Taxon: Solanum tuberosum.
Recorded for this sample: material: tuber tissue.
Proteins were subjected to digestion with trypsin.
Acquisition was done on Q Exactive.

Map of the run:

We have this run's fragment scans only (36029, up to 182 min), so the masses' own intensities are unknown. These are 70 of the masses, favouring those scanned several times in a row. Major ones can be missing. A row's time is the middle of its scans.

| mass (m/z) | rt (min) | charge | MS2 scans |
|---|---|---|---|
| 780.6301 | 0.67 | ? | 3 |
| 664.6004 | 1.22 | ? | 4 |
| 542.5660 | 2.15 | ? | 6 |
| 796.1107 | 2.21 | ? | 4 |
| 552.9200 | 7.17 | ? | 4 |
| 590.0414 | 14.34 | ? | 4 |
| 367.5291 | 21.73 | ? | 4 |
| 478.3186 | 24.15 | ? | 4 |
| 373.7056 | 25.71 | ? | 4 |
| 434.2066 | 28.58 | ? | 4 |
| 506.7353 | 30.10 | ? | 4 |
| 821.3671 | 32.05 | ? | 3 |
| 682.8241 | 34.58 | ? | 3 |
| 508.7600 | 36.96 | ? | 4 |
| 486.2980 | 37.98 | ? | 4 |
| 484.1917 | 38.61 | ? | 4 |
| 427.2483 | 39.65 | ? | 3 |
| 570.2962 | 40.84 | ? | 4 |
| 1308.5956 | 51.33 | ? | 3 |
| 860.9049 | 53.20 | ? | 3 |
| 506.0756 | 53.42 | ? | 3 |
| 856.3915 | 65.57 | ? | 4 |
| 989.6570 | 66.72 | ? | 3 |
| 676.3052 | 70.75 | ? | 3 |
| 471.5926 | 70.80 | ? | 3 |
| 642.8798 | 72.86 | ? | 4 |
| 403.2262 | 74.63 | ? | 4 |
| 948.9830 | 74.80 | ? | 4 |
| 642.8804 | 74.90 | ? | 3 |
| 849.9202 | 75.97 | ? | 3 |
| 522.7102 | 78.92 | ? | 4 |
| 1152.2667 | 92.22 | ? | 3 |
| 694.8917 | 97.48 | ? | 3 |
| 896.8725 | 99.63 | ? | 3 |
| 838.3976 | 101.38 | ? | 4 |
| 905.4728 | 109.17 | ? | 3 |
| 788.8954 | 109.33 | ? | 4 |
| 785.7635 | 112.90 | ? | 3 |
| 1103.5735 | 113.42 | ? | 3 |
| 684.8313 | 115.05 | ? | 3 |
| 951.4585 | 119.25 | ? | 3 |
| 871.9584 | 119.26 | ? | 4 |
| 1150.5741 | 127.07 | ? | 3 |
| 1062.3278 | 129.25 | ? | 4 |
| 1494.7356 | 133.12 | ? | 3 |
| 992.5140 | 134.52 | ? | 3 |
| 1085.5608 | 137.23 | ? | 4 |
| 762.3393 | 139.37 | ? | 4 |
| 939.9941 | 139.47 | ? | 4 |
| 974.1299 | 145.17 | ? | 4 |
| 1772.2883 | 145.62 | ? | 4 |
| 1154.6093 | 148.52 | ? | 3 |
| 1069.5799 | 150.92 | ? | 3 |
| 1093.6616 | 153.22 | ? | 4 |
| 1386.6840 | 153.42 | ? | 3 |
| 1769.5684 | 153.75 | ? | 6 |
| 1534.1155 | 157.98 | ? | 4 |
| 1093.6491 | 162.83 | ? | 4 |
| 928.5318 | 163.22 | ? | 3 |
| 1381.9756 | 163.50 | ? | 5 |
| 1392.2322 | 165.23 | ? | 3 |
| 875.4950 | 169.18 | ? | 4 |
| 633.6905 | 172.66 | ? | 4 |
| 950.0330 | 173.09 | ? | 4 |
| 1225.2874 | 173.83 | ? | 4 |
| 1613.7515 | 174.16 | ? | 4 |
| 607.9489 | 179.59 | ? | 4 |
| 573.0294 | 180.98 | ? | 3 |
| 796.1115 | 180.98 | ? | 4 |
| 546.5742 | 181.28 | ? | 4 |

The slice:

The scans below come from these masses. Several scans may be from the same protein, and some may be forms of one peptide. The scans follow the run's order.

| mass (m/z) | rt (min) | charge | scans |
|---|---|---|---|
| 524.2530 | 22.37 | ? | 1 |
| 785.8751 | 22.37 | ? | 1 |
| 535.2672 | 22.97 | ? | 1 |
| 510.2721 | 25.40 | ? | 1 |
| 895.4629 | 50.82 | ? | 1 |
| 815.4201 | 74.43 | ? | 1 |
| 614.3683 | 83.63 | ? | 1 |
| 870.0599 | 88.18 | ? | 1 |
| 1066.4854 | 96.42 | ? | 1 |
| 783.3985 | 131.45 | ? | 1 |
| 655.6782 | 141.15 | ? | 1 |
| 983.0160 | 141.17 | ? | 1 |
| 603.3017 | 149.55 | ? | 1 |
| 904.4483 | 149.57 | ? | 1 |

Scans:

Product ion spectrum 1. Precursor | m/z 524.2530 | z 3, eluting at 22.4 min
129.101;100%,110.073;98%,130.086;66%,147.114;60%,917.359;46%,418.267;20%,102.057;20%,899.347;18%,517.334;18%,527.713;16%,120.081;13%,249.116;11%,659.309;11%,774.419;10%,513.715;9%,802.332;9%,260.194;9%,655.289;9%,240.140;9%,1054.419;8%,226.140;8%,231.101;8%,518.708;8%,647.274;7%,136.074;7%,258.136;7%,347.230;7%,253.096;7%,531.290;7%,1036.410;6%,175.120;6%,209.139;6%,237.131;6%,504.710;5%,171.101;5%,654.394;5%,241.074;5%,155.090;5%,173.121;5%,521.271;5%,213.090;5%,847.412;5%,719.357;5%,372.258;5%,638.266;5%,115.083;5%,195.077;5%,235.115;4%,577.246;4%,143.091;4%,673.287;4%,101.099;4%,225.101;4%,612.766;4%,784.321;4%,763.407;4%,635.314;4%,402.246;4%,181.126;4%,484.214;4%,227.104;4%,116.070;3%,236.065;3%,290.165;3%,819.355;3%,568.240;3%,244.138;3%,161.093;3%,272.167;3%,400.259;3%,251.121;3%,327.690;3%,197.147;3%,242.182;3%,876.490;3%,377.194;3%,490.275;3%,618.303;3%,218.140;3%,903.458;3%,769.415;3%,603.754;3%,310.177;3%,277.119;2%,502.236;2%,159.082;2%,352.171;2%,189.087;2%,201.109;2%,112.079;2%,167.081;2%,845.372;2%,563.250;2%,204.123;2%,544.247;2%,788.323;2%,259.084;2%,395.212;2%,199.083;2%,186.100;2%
Best match: EESRGNEDHVASIK
Match confidence: 99%
Matched peaks: 129.101 -> y1-H2O, 110.073 -> immonium H, 130.086 -> y1-NH3, 147.114 -> y1, 917.359 -> b8, 418.267 -> y4, 899.347 -> b8-H2O, 517.334 -> y5, 527.713 -> b9++, 802.332 -> b7, 260.194 -> y2, 1054.419 -> b9, 231.101 -> a2, 518.708 -> b9-H2O++, 647.274 -> b12-H2O++, 347.230 -> y3, 1036.410 -> b9-H2O, 654.394 -> y6, 577.246 -> b10++, 673.287 -> b6, 612.766 -> b11++, 784.321 -> b7-H2O, 484.214 -> b4-H2O, 568.240 -> b10-H2O++, 400.259 -> y4-H2O, 769.415 -> y7, 603.754 -> b11-H2O++

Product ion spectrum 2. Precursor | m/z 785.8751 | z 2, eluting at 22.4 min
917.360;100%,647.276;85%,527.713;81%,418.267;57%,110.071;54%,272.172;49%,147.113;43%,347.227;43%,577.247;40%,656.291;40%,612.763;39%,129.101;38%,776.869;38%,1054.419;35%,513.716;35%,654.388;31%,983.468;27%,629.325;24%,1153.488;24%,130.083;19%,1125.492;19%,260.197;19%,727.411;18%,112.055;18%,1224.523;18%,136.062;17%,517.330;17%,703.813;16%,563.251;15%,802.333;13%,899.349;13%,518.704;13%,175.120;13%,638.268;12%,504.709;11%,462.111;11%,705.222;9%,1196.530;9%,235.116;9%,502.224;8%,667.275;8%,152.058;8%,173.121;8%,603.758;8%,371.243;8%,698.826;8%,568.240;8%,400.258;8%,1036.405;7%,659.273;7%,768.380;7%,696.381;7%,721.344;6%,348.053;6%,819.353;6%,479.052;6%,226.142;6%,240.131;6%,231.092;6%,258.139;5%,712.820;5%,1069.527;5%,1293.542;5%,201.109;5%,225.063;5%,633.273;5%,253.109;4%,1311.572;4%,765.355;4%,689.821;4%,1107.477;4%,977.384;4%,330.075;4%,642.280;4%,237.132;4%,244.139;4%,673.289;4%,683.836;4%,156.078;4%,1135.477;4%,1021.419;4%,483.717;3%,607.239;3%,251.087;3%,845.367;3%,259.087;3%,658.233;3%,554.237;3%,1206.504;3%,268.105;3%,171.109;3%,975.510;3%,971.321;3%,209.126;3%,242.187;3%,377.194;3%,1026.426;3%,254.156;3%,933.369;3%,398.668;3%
Same neutral mass as scan 1, in a different charge state and at about the same time. Shared peaks include scan 1's b10++, b11++, y1, y2, y3, y4, y5 and y6.
Best match: EESRGNEDHVASIK
Match confidence: 99%
Matched peaks: 917.360 -> b8, 647.276 -> b12-H2O++, 527.713 -> b9++, 418.267 -> y4, 110.071 -> immonium H, 147.113 -> y1, 347.227 -> y3, 577.247 -> b10++, 612.763 -> b11++, 129.101 -> y1-H2O, 776.869 -> prec-H2O++, 1054.419 -> b9, 654.388 -> y6, 1153.488 -> b10, 1125.492 -> a10, 260.197 -> y2, 1224.523 -> b11, 517.330 -> y5, 703.813 -> b13-H2O++, 802.333 -> b7, 899.349 -> b8-H2O, 518.704 -> b9-H2O++, 1196.530 -> a11, 502.224 -> b4, 603.758 -> b11-H2O++, 568.240 -> b10-H2O++, 400.258 -> y4-H2O, 1036.405 -> b9-H2O, 712.820 -> b13++, 1069.527 -> y10, 1293.542 -> b12-H2O, 244.139 -> internal SR, 673.289 -> b6, 1135.477 -> b10-H2O, 1206.504 -> b11-H2O, 242.187 -> y2-H2O, 1026.426 -> a9

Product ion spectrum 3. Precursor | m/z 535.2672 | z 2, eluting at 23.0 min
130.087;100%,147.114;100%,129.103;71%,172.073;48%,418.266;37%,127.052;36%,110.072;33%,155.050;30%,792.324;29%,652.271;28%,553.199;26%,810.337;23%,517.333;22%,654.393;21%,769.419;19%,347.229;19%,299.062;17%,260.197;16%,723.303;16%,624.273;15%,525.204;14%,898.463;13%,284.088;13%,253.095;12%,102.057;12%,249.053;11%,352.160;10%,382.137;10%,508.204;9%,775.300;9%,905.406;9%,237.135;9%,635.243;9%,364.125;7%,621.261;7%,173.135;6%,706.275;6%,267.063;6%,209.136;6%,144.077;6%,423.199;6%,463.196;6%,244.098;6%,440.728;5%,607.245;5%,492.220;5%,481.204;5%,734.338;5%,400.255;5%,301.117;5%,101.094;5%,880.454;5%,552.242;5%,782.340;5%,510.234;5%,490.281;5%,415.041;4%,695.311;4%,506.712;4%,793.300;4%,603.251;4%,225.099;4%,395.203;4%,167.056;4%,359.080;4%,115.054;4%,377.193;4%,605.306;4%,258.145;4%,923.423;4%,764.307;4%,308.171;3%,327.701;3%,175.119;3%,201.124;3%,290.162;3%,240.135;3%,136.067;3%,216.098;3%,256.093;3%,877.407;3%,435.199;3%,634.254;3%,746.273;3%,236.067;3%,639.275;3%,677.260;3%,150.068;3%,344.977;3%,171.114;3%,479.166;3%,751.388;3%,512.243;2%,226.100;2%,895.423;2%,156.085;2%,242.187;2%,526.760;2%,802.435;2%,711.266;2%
Compared with scan 2, this peptide measures about 501.22 Da lighter. Recurring here: scan 2's y1, y2, y3, y4, y5 and y6. Shifted by that mass: that scan's b6 to 172.073 (b2 here), b7 to 301.117 (b3 here), b9 to 553.199 (b5 here), b10 to 652.271 (b6 here), b11 to 723.303 (b7 here).
Best match: GNEDHVASIK
Match confidence: 99%
Matched peaks: 130.087 -> y1-NH3, 147.114 -> y1, 129.103 -> y1-H2O, 172.073 -> b2, 418.266 -> y4, 110.072 -> immonium H, 792.324 -> b8-H2O, 652.271 -> b6, 553.199 -> b5, 810.337 -> b8, 517.333 -> y5, 654.393 -> y6, 769.419 -> y7, 347.229 -> y3, 260.197 -> y2, 723.303 -> b7, 624.273 -> a6, 525.204 -> a5, 898.463 -> y8, 284.088 -> b3-NH3, 253.095 -> internal DH, 352.160 -> internal DHV, 382.137 -> internal EDH, 905.406 -> b9-H2O, 237.135 -> internal HV, 635.243 -> b6-NH3, 364.125 -> internal EDH-H2O, 706.275 -> b7-NH3, 144.077 -> a2, 423.199 -> internal DHVA, 440.728 -> y8-H2O++, 481.204 -> internal EDHV, 400.255 -> y4-H2O, 301.117 -> b3, 880.454 -> y8-H2O, 782.340 -> a8, 695.311 -> a7, 225.099 -> internal DH-CO, 395.203 -> internal HVAS, 258.145 -> internal VAS, 923.423 -> b9, 308.171 -> internal HVA, 327.701 -> y6++, 201.124 -> internal SI, 240.135 -> internal VAS-H2O, 634.254 -> b6-H2O, 171.114 -> internal VA, 895.423 -> a9, 242.187 -> y2-H2O, 526.760 -> prec-NH3++

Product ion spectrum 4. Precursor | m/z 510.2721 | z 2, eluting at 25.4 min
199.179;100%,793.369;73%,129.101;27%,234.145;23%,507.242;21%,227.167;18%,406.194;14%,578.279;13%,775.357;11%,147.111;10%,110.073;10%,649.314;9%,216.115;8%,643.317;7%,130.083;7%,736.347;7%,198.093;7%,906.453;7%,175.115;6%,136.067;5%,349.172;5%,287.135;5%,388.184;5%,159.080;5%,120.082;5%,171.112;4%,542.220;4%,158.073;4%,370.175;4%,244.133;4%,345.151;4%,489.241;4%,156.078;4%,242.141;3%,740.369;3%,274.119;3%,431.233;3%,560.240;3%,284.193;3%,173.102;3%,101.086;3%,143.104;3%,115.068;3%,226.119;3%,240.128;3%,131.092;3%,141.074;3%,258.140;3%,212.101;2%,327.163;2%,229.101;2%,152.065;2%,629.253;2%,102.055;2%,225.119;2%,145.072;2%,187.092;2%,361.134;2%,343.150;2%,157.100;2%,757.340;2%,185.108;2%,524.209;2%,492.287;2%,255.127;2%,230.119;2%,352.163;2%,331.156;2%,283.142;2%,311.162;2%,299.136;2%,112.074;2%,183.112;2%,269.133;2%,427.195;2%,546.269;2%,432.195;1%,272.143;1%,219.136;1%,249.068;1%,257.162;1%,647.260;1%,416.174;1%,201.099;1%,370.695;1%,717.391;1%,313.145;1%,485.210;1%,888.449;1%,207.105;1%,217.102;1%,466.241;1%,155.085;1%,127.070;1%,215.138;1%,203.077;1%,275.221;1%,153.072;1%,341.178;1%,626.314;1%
Best match: LIGSAATGDSK
Match confidence: 99%
Matched peaks: 199.179 -> a2, 793.369 -> y9, 129.101 -> y1-H2O, 234.145 -> y2, 507.242 -> y5, 406.194 -> y4, 578.279 -> y6, 775.357 -> y9-H2O, 147.111 -> y1, 649.314 -> y7, 736.347 -> y8, 906.453 -> y10, 349.172 -> y3, 287.135 -> internal GSAA, 388.184 -> y4-H2O, 171.112 -> internal IG, 361.134 -> internal TGDS, 888.449 -> y10-H2O

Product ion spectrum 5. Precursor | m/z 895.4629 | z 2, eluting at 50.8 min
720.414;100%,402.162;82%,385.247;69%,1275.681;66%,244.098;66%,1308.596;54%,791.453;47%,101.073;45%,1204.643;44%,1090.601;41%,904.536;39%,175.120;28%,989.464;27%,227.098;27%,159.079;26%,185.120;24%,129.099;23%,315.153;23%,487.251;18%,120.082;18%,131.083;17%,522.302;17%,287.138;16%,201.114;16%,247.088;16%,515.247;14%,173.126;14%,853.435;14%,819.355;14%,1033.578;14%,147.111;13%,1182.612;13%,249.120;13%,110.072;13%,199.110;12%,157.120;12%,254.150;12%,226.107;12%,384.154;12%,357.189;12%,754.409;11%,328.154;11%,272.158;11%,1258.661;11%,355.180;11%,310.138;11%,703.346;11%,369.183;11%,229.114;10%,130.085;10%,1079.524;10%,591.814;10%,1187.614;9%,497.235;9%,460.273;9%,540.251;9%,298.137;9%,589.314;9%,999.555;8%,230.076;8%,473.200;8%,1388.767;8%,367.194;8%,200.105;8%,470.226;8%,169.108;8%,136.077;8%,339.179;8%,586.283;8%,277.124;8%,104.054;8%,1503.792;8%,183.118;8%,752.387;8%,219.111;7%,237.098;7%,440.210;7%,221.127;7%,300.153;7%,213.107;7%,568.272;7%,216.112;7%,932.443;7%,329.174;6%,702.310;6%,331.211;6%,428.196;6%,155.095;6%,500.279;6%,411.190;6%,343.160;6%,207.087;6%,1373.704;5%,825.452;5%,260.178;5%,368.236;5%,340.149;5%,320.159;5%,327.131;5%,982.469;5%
Best match: SAQDIANGELAPTHPIR
Match confidence: 99%
Matched peaks: 720.414 -> y6, 402.162 -> b4, 1275.681 -> y12, 791.453 -> y7, 1204.643 -> y11, 1090.601 -> y10, 904.536 -> y8, 175.120 -> y1, 487.251 -> a5, 131.083 -> a2, 287.138 -> b3, 515.247 -> b5, 1033.578 -> y9, 110.072 -> immonium H, 384.154 -> b4-H2O, 1258.661 -> y12-NH3, 703.346 -> b14++, 1187.614 -> y11-NH3, 497.235 -> b5-H2O, 1388.767 -> y13, 586.283 -> b6, 1503.792 -> y14, 300.153 -> internal DIA, 568.272 -> b6-H2O

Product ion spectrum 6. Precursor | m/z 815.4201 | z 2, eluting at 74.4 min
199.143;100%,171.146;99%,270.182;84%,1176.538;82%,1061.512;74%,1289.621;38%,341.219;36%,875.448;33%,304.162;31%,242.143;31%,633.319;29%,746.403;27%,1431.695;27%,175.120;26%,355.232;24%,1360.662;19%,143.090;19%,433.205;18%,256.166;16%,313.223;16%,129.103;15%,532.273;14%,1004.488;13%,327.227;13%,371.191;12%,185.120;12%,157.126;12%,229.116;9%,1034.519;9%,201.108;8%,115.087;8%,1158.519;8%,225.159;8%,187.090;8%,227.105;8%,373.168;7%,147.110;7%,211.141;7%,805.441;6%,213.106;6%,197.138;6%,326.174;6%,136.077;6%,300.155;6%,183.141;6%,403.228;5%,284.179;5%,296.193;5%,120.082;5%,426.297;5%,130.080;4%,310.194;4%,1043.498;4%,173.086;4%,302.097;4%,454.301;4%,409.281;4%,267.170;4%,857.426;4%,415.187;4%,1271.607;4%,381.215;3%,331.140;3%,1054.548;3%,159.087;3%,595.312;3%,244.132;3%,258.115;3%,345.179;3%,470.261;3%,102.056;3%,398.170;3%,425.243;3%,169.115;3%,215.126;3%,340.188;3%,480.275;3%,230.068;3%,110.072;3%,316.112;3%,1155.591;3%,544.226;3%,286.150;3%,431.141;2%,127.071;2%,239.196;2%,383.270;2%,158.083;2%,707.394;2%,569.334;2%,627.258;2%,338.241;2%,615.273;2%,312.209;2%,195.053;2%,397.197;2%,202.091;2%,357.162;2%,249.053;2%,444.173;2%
Best match: VVAALDGEELTVEER
Match confidence: 99%
Matched peaks: 199.143 -> b2, 270.182 -> b3, 1176.538 -> y10, 1061.512 -> y9, 1289.621 -> y11, 341.219 -> b4, 875.448 -> y7, 304.162 -> y2, 633.319 -> y5, 746.403 -> y6, 1431.695 -> y13, 175.120 -> y1, 355.232 -> internal VAAL, 1360.662 -> y12, 433.205 -> y3, 256.166 -> internal AAL, 313.223 -> a4, 532.273 -> y4, 1004.488 -> y8, 371.191 -> internal AALD, 229.116 -> internal LD, 1158.519 -> y10-H2O, 300.155 -> internal ALD, 1043.498 -> y9-H2O, 302.097 -> internal DGE, 454.301 -> b5, 1271.607 -> y11-H2O, 102.056 -> immonium E, 316.112 -> internal GEE, 286.150 -> y2-H2O, 431.141 -> internal DGEE, 569.334 -> b6

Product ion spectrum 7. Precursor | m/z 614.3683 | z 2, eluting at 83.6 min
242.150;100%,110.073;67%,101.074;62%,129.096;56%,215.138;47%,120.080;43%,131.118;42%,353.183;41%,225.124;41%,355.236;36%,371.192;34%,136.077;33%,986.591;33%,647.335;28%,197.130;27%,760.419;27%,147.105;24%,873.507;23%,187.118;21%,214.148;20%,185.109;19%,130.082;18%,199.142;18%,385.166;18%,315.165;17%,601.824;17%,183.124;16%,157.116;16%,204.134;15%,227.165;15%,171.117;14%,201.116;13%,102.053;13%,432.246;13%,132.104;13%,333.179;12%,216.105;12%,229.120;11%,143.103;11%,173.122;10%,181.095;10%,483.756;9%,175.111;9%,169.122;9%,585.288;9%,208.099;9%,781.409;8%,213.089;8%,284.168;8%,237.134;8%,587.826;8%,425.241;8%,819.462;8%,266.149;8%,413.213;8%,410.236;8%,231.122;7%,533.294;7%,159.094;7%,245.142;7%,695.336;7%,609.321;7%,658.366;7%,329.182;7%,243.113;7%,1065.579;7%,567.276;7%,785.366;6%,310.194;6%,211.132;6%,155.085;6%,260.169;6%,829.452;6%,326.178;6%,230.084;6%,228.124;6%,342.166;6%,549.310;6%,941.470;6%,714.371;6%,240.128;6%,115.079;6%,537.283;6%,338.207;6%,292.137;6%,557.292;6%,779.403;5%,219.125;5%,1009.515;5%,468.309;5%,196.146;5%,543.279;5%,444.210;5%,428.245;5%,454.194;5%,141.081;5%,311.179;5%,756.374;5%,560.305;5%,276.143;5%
Best match: IQLLLSQVEGK
Match confidence: 99%
Matched peaks: 242.150 -> b2, 225.124 -> b2-NH3, 355.236 -> b3, 986.591 -> y9, 647.335 -> y6, 760.419 -> y7, 873.507 -> y8, 315.165 -> y3-H2O, 204.134 -> y2, 432.246 -> y4, 333.179 -> y3, 329.182 -> internal LSQ, 549.310 -> y10-NH3++, 338.207 -> b3-NH3, 468.309 -> b4, 543.279 -> y5-NH3, 444.210 -> internal SQVE, 428.245 -> y8-H2O++, 560.305 -> y5

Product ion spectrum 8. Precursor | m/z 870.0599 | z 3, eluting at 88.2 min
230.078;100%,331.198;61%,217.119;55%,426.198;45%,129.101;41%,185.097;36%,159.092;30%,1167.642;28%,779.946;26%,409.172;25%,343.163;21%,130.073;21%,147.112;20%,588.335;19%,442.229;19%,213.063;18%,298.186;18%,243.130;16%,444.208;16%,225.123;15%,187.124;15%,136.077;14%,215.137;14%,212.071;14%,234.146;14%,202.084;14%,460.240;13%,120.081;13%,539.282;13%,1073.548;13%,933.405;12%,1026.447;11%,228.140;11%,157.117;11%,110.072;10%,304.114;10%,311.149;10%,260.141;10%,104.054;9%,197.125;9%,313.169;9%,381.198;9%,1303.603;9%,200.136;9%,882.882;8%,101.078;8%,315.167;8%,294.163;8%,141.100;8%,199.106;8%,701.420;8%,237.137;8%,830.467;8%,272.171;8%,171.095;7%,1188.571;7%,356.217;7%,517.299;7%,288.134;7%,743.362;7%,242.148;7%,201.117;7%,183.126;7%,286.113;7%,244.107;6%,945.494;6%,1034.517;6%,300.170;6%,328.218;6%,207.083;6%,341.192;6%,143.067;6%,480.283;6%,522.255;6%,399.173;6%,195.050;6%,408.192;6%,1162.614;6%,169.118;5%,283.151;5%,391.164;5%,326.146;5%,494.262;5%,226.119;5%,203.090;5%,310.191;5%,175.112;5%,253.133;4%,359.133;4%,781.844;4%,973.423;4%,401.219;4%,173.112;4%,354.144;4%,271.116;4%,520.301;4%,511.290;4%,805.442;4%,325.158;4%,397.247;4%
Best match: DNLTLWTSDMQDDGADEIKEPSK
Match confidence: 99%
Matched peaks: 230.078 -> b2, 331.198 -> y3, 217.119 -> y2-NH3, 426.198 -> b4-H2O, 129.101 -> y1-H2O, 159.092 -> immonium W, 343.163 -> b3, 147.112 -> y1, 588.335 -> y5, 442.229 -> y4-H2O, 444.208 -> b4, 215.137 -> internal LT, 234.146 -> y2, 202.084 -> a2, 460.240 -> y4, 539.282 -> b5-H2O, 1073.548 -> y10, 933.405 -> y17++, 1026.447 -> y18++, 304.114 -> internal TSD, 260.141 -> internal WT-CO, 104.054 -> immonium M, 1303.603 -> y12, 882.882 -> y16++, 315.167 -> a3, 701.420 -> y6, 830.467 -> y7, 1188.571 -> y11, 288.134 -> internal WT, 743.362 -> b6, 945.494 -> y8, 300.170 -> internal LW, 781.844 -> y14++, 401.219 -> internal TLW

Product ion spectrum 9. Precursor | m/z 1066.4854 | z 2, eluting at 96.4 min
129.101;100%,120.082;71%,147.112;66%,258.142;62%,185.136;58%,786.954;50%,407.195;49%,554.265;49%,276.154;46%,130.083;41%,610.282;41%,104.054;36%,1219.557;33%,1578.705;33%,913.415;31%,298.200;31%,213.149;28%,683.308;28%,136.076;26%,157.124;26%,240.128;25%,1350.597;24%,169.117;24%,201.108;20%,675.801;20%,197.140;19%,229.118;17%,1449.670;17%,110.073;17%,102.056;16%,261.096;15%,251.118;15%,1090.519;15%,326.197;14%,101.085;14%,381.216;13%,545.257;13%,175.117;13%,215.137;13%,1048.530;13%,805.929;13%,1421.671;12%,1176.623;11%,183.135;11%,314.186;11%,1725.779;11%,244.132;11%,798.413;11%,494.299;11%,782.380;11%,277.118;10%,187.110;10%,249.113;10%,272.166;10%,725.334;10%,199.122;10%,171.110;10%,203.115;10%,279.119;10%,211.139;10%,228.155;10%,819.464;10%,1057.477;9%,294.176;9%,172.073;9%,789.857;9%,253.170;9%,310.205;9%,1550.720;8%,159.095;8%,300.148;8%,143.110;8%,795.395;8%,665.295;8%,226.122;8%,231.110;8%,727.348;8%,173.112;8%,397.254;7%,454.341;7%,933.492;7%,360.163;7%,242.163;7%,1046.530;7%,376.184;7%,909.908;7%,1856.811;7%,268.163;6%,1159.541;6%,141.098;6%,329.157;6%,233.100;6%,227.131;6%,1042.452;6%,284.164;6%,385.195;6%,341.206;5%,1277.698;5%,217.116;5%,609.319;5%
Best match: LAEQAERYEEMVEFMEK
Match confidence: 99%
Matched peaks: 129.101 -> y1-H2O, 120.082 -> immonium F, 147.112 -> y1, 258.142 -> y2-H2O, 407.195 -> y3, 554.265 -> y4, 276.154 -> y2, 610.282 -> b10++, 104.054 -> immonium M, 1219.557 -> b10, 1578.705 -> b13, 913.415 -> y7, 683.308 -> y5, 136.076 -> immonium Y, 1350.597 -> b11, 675.801 -> b11++, 229.118 -> internal VE, 1449.670 -> b12, 102.056 -> immonium E, 1090.519 -> b9, 1421.671 -> a12, 1725.779 -> b14, 798.413 -> b7, 782.380 -> y6, 277.118 -> internal EF, 725.334 -> b12++, 1057.477 -> prec-H2O++, 789.857 -> b13++, 1550.720 -> a13, 665.295 -> y5-H2O, 376.184 -> internal VEF, 909.908 -> y14++, 1856.811 -> b15, 1042.452 -> y8

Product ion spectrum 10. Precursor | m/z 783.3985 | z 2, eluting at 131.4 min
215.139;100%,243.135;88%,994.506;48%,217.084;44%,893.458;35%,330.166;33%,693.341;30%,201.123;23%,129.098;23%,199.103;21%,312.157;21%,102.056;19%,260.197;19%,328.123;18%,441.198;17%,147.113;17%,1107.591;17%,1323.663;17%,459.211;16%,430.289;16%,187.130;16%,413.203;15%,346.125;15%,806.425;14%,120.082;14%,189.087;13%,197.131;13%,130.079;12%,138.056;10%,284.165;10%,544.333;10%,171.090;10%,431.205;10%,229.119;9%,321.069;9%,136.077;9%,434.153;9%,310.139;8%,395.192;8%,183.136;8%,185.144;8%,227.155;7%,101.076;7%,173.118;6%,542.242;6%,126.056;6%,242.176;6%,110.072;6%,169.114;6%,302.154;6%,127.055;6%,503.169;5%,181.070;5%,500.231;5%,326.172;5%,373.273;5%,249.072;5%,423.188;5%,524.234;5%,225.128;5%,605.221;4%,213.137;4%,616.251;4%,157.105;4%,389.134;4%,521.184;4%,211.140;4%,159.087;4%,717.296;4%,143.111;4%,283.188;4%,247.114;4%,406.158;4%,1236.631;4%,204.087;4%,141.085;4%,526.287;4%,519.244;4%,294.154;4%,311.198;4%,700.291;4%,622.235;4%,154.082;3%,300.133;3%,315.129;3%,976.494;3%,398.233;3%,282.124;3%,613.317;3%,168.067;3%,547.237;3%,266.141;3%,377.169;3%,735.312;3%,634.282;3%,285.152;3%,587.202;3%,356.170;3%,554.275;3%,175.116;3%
Best match: IESELTSIC[+45.9877]NGILK
Match confidence: 99%
Matched peaks: 215.139 -> a2, 243.135 -> b2, 994.506 -> y9, 893.458 -> y8, 330.166 -> b3, 693.341 -> y6, 201.123 -> internal SI, 312.157 -> b3-H2O, 102.056 -> immonium E, 260.197 -> y2, 441.198 -> b4-H2O, 147.113 -> y1, 1107.591 -> y10, 1323.663 -> y12, 459.211 -> b4, 346.125 -> internal ESE, 806.425 -> y7, 189.087 -> internal TS, 321.069 -> internal C[+45.9877]NG, 434.153 -> internal IC[+45.9877]NG, 1236.631 -> y11, 976.494 -> y9-H2O

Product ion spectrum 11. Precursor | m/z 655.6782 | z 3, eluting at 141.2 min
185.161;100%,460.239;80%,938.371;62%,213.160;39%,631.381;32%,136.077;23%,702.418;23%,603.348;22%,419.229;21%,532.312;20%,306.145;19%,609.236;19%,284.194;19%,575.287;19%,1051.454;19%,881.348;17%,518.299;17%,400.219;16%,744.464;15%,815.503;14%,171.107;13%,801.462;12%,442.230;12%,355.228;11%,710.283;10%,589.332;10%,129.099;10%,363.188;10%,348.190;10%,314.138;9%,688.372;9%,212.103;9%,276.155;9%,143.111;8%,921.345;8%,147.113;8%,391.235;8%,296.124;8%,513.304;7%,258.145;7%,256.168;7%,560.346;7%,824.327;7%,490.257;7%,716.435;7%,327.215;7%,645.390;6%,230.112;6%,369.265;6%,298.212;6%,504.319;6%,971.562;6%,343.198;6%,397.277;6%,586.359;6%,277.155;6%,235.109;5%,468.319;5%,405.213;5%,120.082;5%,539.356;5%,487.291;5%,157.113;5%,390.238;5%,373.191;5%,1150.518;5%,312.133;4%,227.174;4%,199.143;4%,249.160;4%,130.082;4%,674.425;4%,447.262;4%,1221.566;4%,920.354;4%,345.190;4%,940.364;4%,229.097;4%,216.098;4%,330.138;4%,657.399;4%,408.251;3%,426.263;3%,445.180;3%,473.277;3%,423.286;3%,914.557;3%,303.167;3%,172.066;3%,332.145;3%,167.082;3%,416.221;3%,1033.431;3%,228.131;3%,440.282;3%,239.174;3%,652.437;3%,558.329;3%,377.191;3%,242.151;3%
Best match: VIAAYLLAVLGGNTC[+45.9877]PSEK
Match confidence: 99%
Matched peaks: 460.239 -> y4, 938.371 -> y9, 213.160 -> b2, 631.381 -> b6, 136.077 -> immonium Y, 419.229 -> internal IAAY, 306.145 -> internal AAY, 609.236 -> y5, 284.194 -> b3, 1051.454 -> y10, 881.348 -> y8, 518.299 -> b5, 744.464 -> b7, 815.503 -> b8, 442.230 -> y4-H2O, 710.283 -> y6, 363.188 -> y3, 348.190 -> internal AYL, 276.155 -> y2, 921.345 -> y9-NH3, 147.113 -> y1, 258.145 -> y2-H2O, 256.168 -> internal IAA, 824.327 -> y7, 298.212 -> internal LLA, 397.277 -> internal LLAV, 277.155 -> internal YL, 235.109 -> internal AY, 390.238 -> internal YLL, 1150.518 -> y11, 227.174 -> internal LL, 249.160 -> internal YL-CO, 1221.566 -> y12, 920.354 -> y9-H2O, 216.098 -> internal NT, 330.138 -> internal GGNT

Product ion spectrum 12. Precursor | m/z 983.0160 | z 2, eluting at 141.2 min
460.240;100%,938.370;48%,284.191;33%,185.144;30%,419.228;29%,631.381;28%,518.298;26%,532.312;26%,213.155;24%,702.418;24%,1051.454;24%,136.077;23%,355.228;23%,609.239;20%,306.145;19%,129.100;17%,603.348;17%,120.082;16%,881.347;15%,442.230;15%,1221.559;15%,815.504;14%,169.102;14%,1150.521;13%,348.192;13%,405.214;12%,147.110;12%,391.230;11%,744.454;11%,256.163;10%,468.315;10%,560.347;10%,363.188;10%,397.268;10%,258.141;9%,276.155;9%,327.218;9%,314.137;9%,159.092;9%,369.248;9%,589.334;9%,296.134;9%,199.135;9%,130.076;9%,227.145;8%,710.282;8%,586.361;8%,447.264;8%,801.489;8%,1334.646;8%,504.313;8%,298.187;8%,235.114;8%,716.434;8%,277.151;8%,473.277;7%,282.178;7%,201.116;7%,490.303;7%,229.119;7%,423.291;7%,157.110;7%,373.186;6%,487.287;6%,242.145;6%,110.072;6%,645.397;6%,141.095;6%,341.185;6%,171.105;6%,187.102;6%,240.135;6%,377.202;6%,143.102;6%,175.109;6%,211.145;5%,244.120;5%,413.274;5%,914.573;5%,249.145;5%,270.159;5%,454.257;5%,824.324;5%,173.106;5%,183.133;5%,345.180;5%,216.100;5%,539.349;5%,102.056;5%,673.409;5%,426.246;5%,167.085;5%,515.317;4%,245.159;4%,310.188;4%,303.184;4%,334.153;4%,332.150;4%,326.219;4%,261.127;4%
The same neutral mass as scan 11, in a different charge state and at about the same time. Shared peaks include that scan's y5, y6, y7, y8, y9, y10, y11 and y12.
Best match: VIAAYLLAVLGGNTC[+45.9877]PSEK
Match confidence: 99%
Matched peaks: 460.240 -> y4, 938.370 -> y9, 419.228 -> internal IAAY, 631.381 -> b6, 518.298 -> b5, 1051.454 -> y10, 136.077 -> immonium Y, 355.228 -> b4, 609.239 -> y5, 306.145 -> internal AAY, 881.347 -> y8, 442.230 -> y4-H2O, 1221.559 -> y12, 815.504 -> b8, 1150.521 -> y11, 348.192 -> internal AYL, 147.110 -> y1, 363.188 -> y3, 258.141 -> y2-H2O, 276.155 -> y2, 314.137 -> internal PSE, 710.282 -> y6, 1334.646 -> y13, 490.303 -> a5, 914.573 -> b9, 824.324 -> y7, 345.180 -> y3-H2O, 102.056 -> immonium E

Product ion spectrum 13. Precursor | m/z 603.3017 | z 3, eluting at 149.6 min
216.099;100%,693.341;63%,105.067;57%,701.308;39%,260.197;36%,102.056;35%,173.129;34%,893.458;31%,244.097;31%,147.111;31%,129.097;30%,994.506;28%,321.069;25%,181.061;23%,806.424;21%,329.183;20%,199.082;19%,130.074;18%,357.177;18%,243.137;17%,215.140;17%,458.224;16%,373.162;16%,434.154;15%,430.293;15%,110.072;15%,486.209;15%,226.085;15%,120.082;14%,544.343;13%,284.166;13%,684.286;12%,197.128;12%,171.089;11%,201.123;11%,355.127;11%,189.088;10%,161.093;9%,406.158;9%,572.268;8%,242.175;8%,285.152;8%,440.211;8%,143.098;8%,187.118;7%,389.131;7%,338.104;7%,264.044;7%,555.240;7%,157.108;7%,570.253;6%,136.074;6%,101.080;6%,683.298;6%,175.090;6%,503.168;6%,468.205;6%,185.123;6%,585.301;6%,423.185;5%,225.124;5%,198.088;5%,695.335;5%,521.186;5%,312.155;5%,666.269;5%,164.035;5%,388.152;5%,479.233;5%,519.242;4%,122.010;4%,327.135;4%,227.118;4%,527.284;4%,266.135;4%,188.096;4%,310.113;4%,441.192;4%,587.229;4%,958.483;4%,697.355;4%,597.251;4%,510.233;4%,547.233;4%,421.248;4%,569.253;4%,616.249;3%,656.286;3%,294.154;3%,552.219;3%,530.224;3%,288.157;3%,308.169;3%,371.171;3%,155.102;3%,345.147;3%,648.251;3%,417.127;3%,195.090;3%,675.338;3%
Best match: SQIENELTSIC[+45.9877]NGILK
Match confidence: 99%
Matched peaks: 216.099 -> b2, 693.341 -> y6, 701.308 -> b6, 260.197 -> y2, 102.056 -> immonium E, 893.458 -> y8, 147.111 -> y1, 994.506 -> y9, 321.069 -> internal C[+45.9877]NG, 806.424 -> y7, 329.183 -> b3, 357.177 -> internal IEN, 458.224 -> b4, 434.154 -> internal IC[+45.9877]NG, 544.343 -> y5, 684.286 -> b6-NH3, 572.268 -> b5, 440.211 -> b4-H2O, 555.240 -> b5-NH3, 683.298 -> b6-H2O, 198.088 -> b2-H2O, 312.155 -> b3-NH3, 441.192 -> b4-NH3

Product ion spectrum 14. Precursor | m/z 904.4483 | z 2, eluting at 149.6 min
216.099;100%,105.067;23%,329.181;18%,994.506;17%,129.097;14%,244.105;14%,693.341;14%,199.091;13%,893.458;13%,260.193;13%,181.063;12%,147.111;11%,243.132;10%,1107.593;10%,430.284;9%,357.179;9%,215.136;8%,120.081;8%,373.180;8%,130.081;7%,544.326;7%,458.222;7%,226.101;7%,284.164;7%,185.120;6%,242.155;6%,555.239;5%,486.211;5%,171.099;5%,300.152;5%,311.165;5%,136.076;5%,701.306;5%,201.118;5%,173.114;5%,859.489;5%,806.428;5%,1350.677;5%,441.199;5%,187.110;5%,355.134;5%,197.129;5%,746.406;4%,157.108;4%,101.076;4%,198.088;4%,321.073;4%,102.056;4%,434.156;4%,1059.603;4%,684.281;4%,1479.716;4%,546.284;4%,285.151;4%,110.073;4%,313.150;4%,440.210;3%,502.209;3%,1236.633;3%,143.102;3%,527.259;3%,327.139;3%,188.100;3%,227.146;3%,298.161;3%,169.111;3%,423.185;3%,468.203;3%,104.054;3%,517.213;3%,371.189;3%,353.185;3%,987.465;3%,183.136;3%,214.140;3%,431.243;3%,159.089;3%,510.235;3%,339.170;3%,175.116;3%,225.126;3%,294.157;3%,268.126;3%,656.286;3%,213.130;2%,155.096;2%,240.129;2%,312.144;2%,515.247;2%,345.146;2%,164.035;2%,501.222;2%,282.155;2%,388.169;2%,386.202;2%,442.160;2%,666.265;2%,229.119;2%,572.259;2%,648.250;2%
Same neutral mass as scan 13, at another charge and at about the same time. The peaks in common include that scan's b5, b6, y1, y2, y6, y7, y8 and y9.
Best match: SQIENELTSIC[+45.9877]NGILK
Match confidence: 99%
Matched peaks: 216.099 -> b2, 329.181 -> b3, 994.506 -> y9, 693.341 -> y6, 893.458 -> y8, 260.193 -> y2, 147.111 -> y1, 243.132 -> internal IE, 1107.593 -> y10, 357.179 -> internal IEN, 458.222 -> b4, 555.239 -> b5-NH3, 701.306 -> b6, 806.428 -> y7, 1350.677 -> y12, 441.199 -> b4-NH3, 198.088 -> b2-H2O, 102.056 -> immonium E, 434.156 -> internal IC[+45.9877]NG, 684.281 -> b6-NH3, 1479.716 -> y13, 440.210 -> b4-H2O, 1236.633 -> y11, 188.100 -> a2, 371.189 -> internal QIE, 572.259 -> b5

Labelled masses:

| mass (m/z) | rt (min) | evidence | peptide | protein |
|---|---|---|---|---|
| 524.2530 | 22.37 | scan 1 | EESRGNEDHVASIK | 14-3-3-like protein 16R (P93784) |
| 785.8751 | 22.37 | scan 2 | EESRGNEDHVASIK | 14-3-3-like protein 16R (P93784) |
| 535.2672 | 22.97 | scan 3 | GNEDHVASIK | 14-3-3-like protein 16R (P93784) |
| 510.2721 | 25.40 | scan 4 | LIGSAATGDSK | 14-3-3-like protein 16R (P93784) |
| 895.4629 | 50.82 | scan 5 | SAQDIANGELAPTHPIR | a variant or close relative of 14-3-3-like protein 16R (P93784) |
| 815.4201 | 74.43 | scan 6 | VVAALDGEELTVEER | a variant or close relative of 14-3-3-like protein 16R (P93784) |
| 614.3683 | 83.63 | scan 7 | IQLLLSQVEGK | Uncharacterized protein (A0ABQ7UJZ1) |
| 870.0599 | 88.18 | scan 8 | DNLTLWTSDMQDDGADEIKEPSK | a variant or close relative of 14-3-3-like protein 16R (P93784) |
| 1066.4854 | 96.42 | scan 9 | LAEQAERYEEMVEFMEK | 14-3-3-like protein 16R (P93784) |
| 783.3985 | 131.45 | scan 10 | IESELTSIC[+45.9877]NGILK | 14-3-3-like protein 16R (P93784) |
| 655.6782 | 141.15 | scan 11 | VIAAYLLAVLGGNTC[+45.9877]PSEK | Uncharacterized protein (A0ABQ7UJZ1) |
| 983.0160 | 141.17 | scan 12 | VIAAYLLAVLGGNTC[+45.9877]PSEK | Uncharacterized protein (A0ABQ7UJZ1) |
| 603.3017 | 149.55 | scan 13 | SQIENELTSIC[+45.9877]NGILK | a variant or close relative of 14-3-3-like protein 16R (P93784) |
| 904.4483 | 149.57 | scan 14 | SQIENELTSIC[+45.9877]NGILK | a variant or close relative of 14-3-3-like protein 16R (P93784) |

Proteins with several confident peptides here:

- Scans 1, 2, 3, 4, 5, 6, 8, 9, 10, 13 and 14: 9 peptides of 14-3-3-like protein 16R (P93784) or of its close relatives.
- Scans 7, 11 and 12: 2 peptides of Uncharacterized protein (KY290_029162, A0ABQ7UJZ1). These scans cover residues 3-21 and 52-62 of its 126 residues.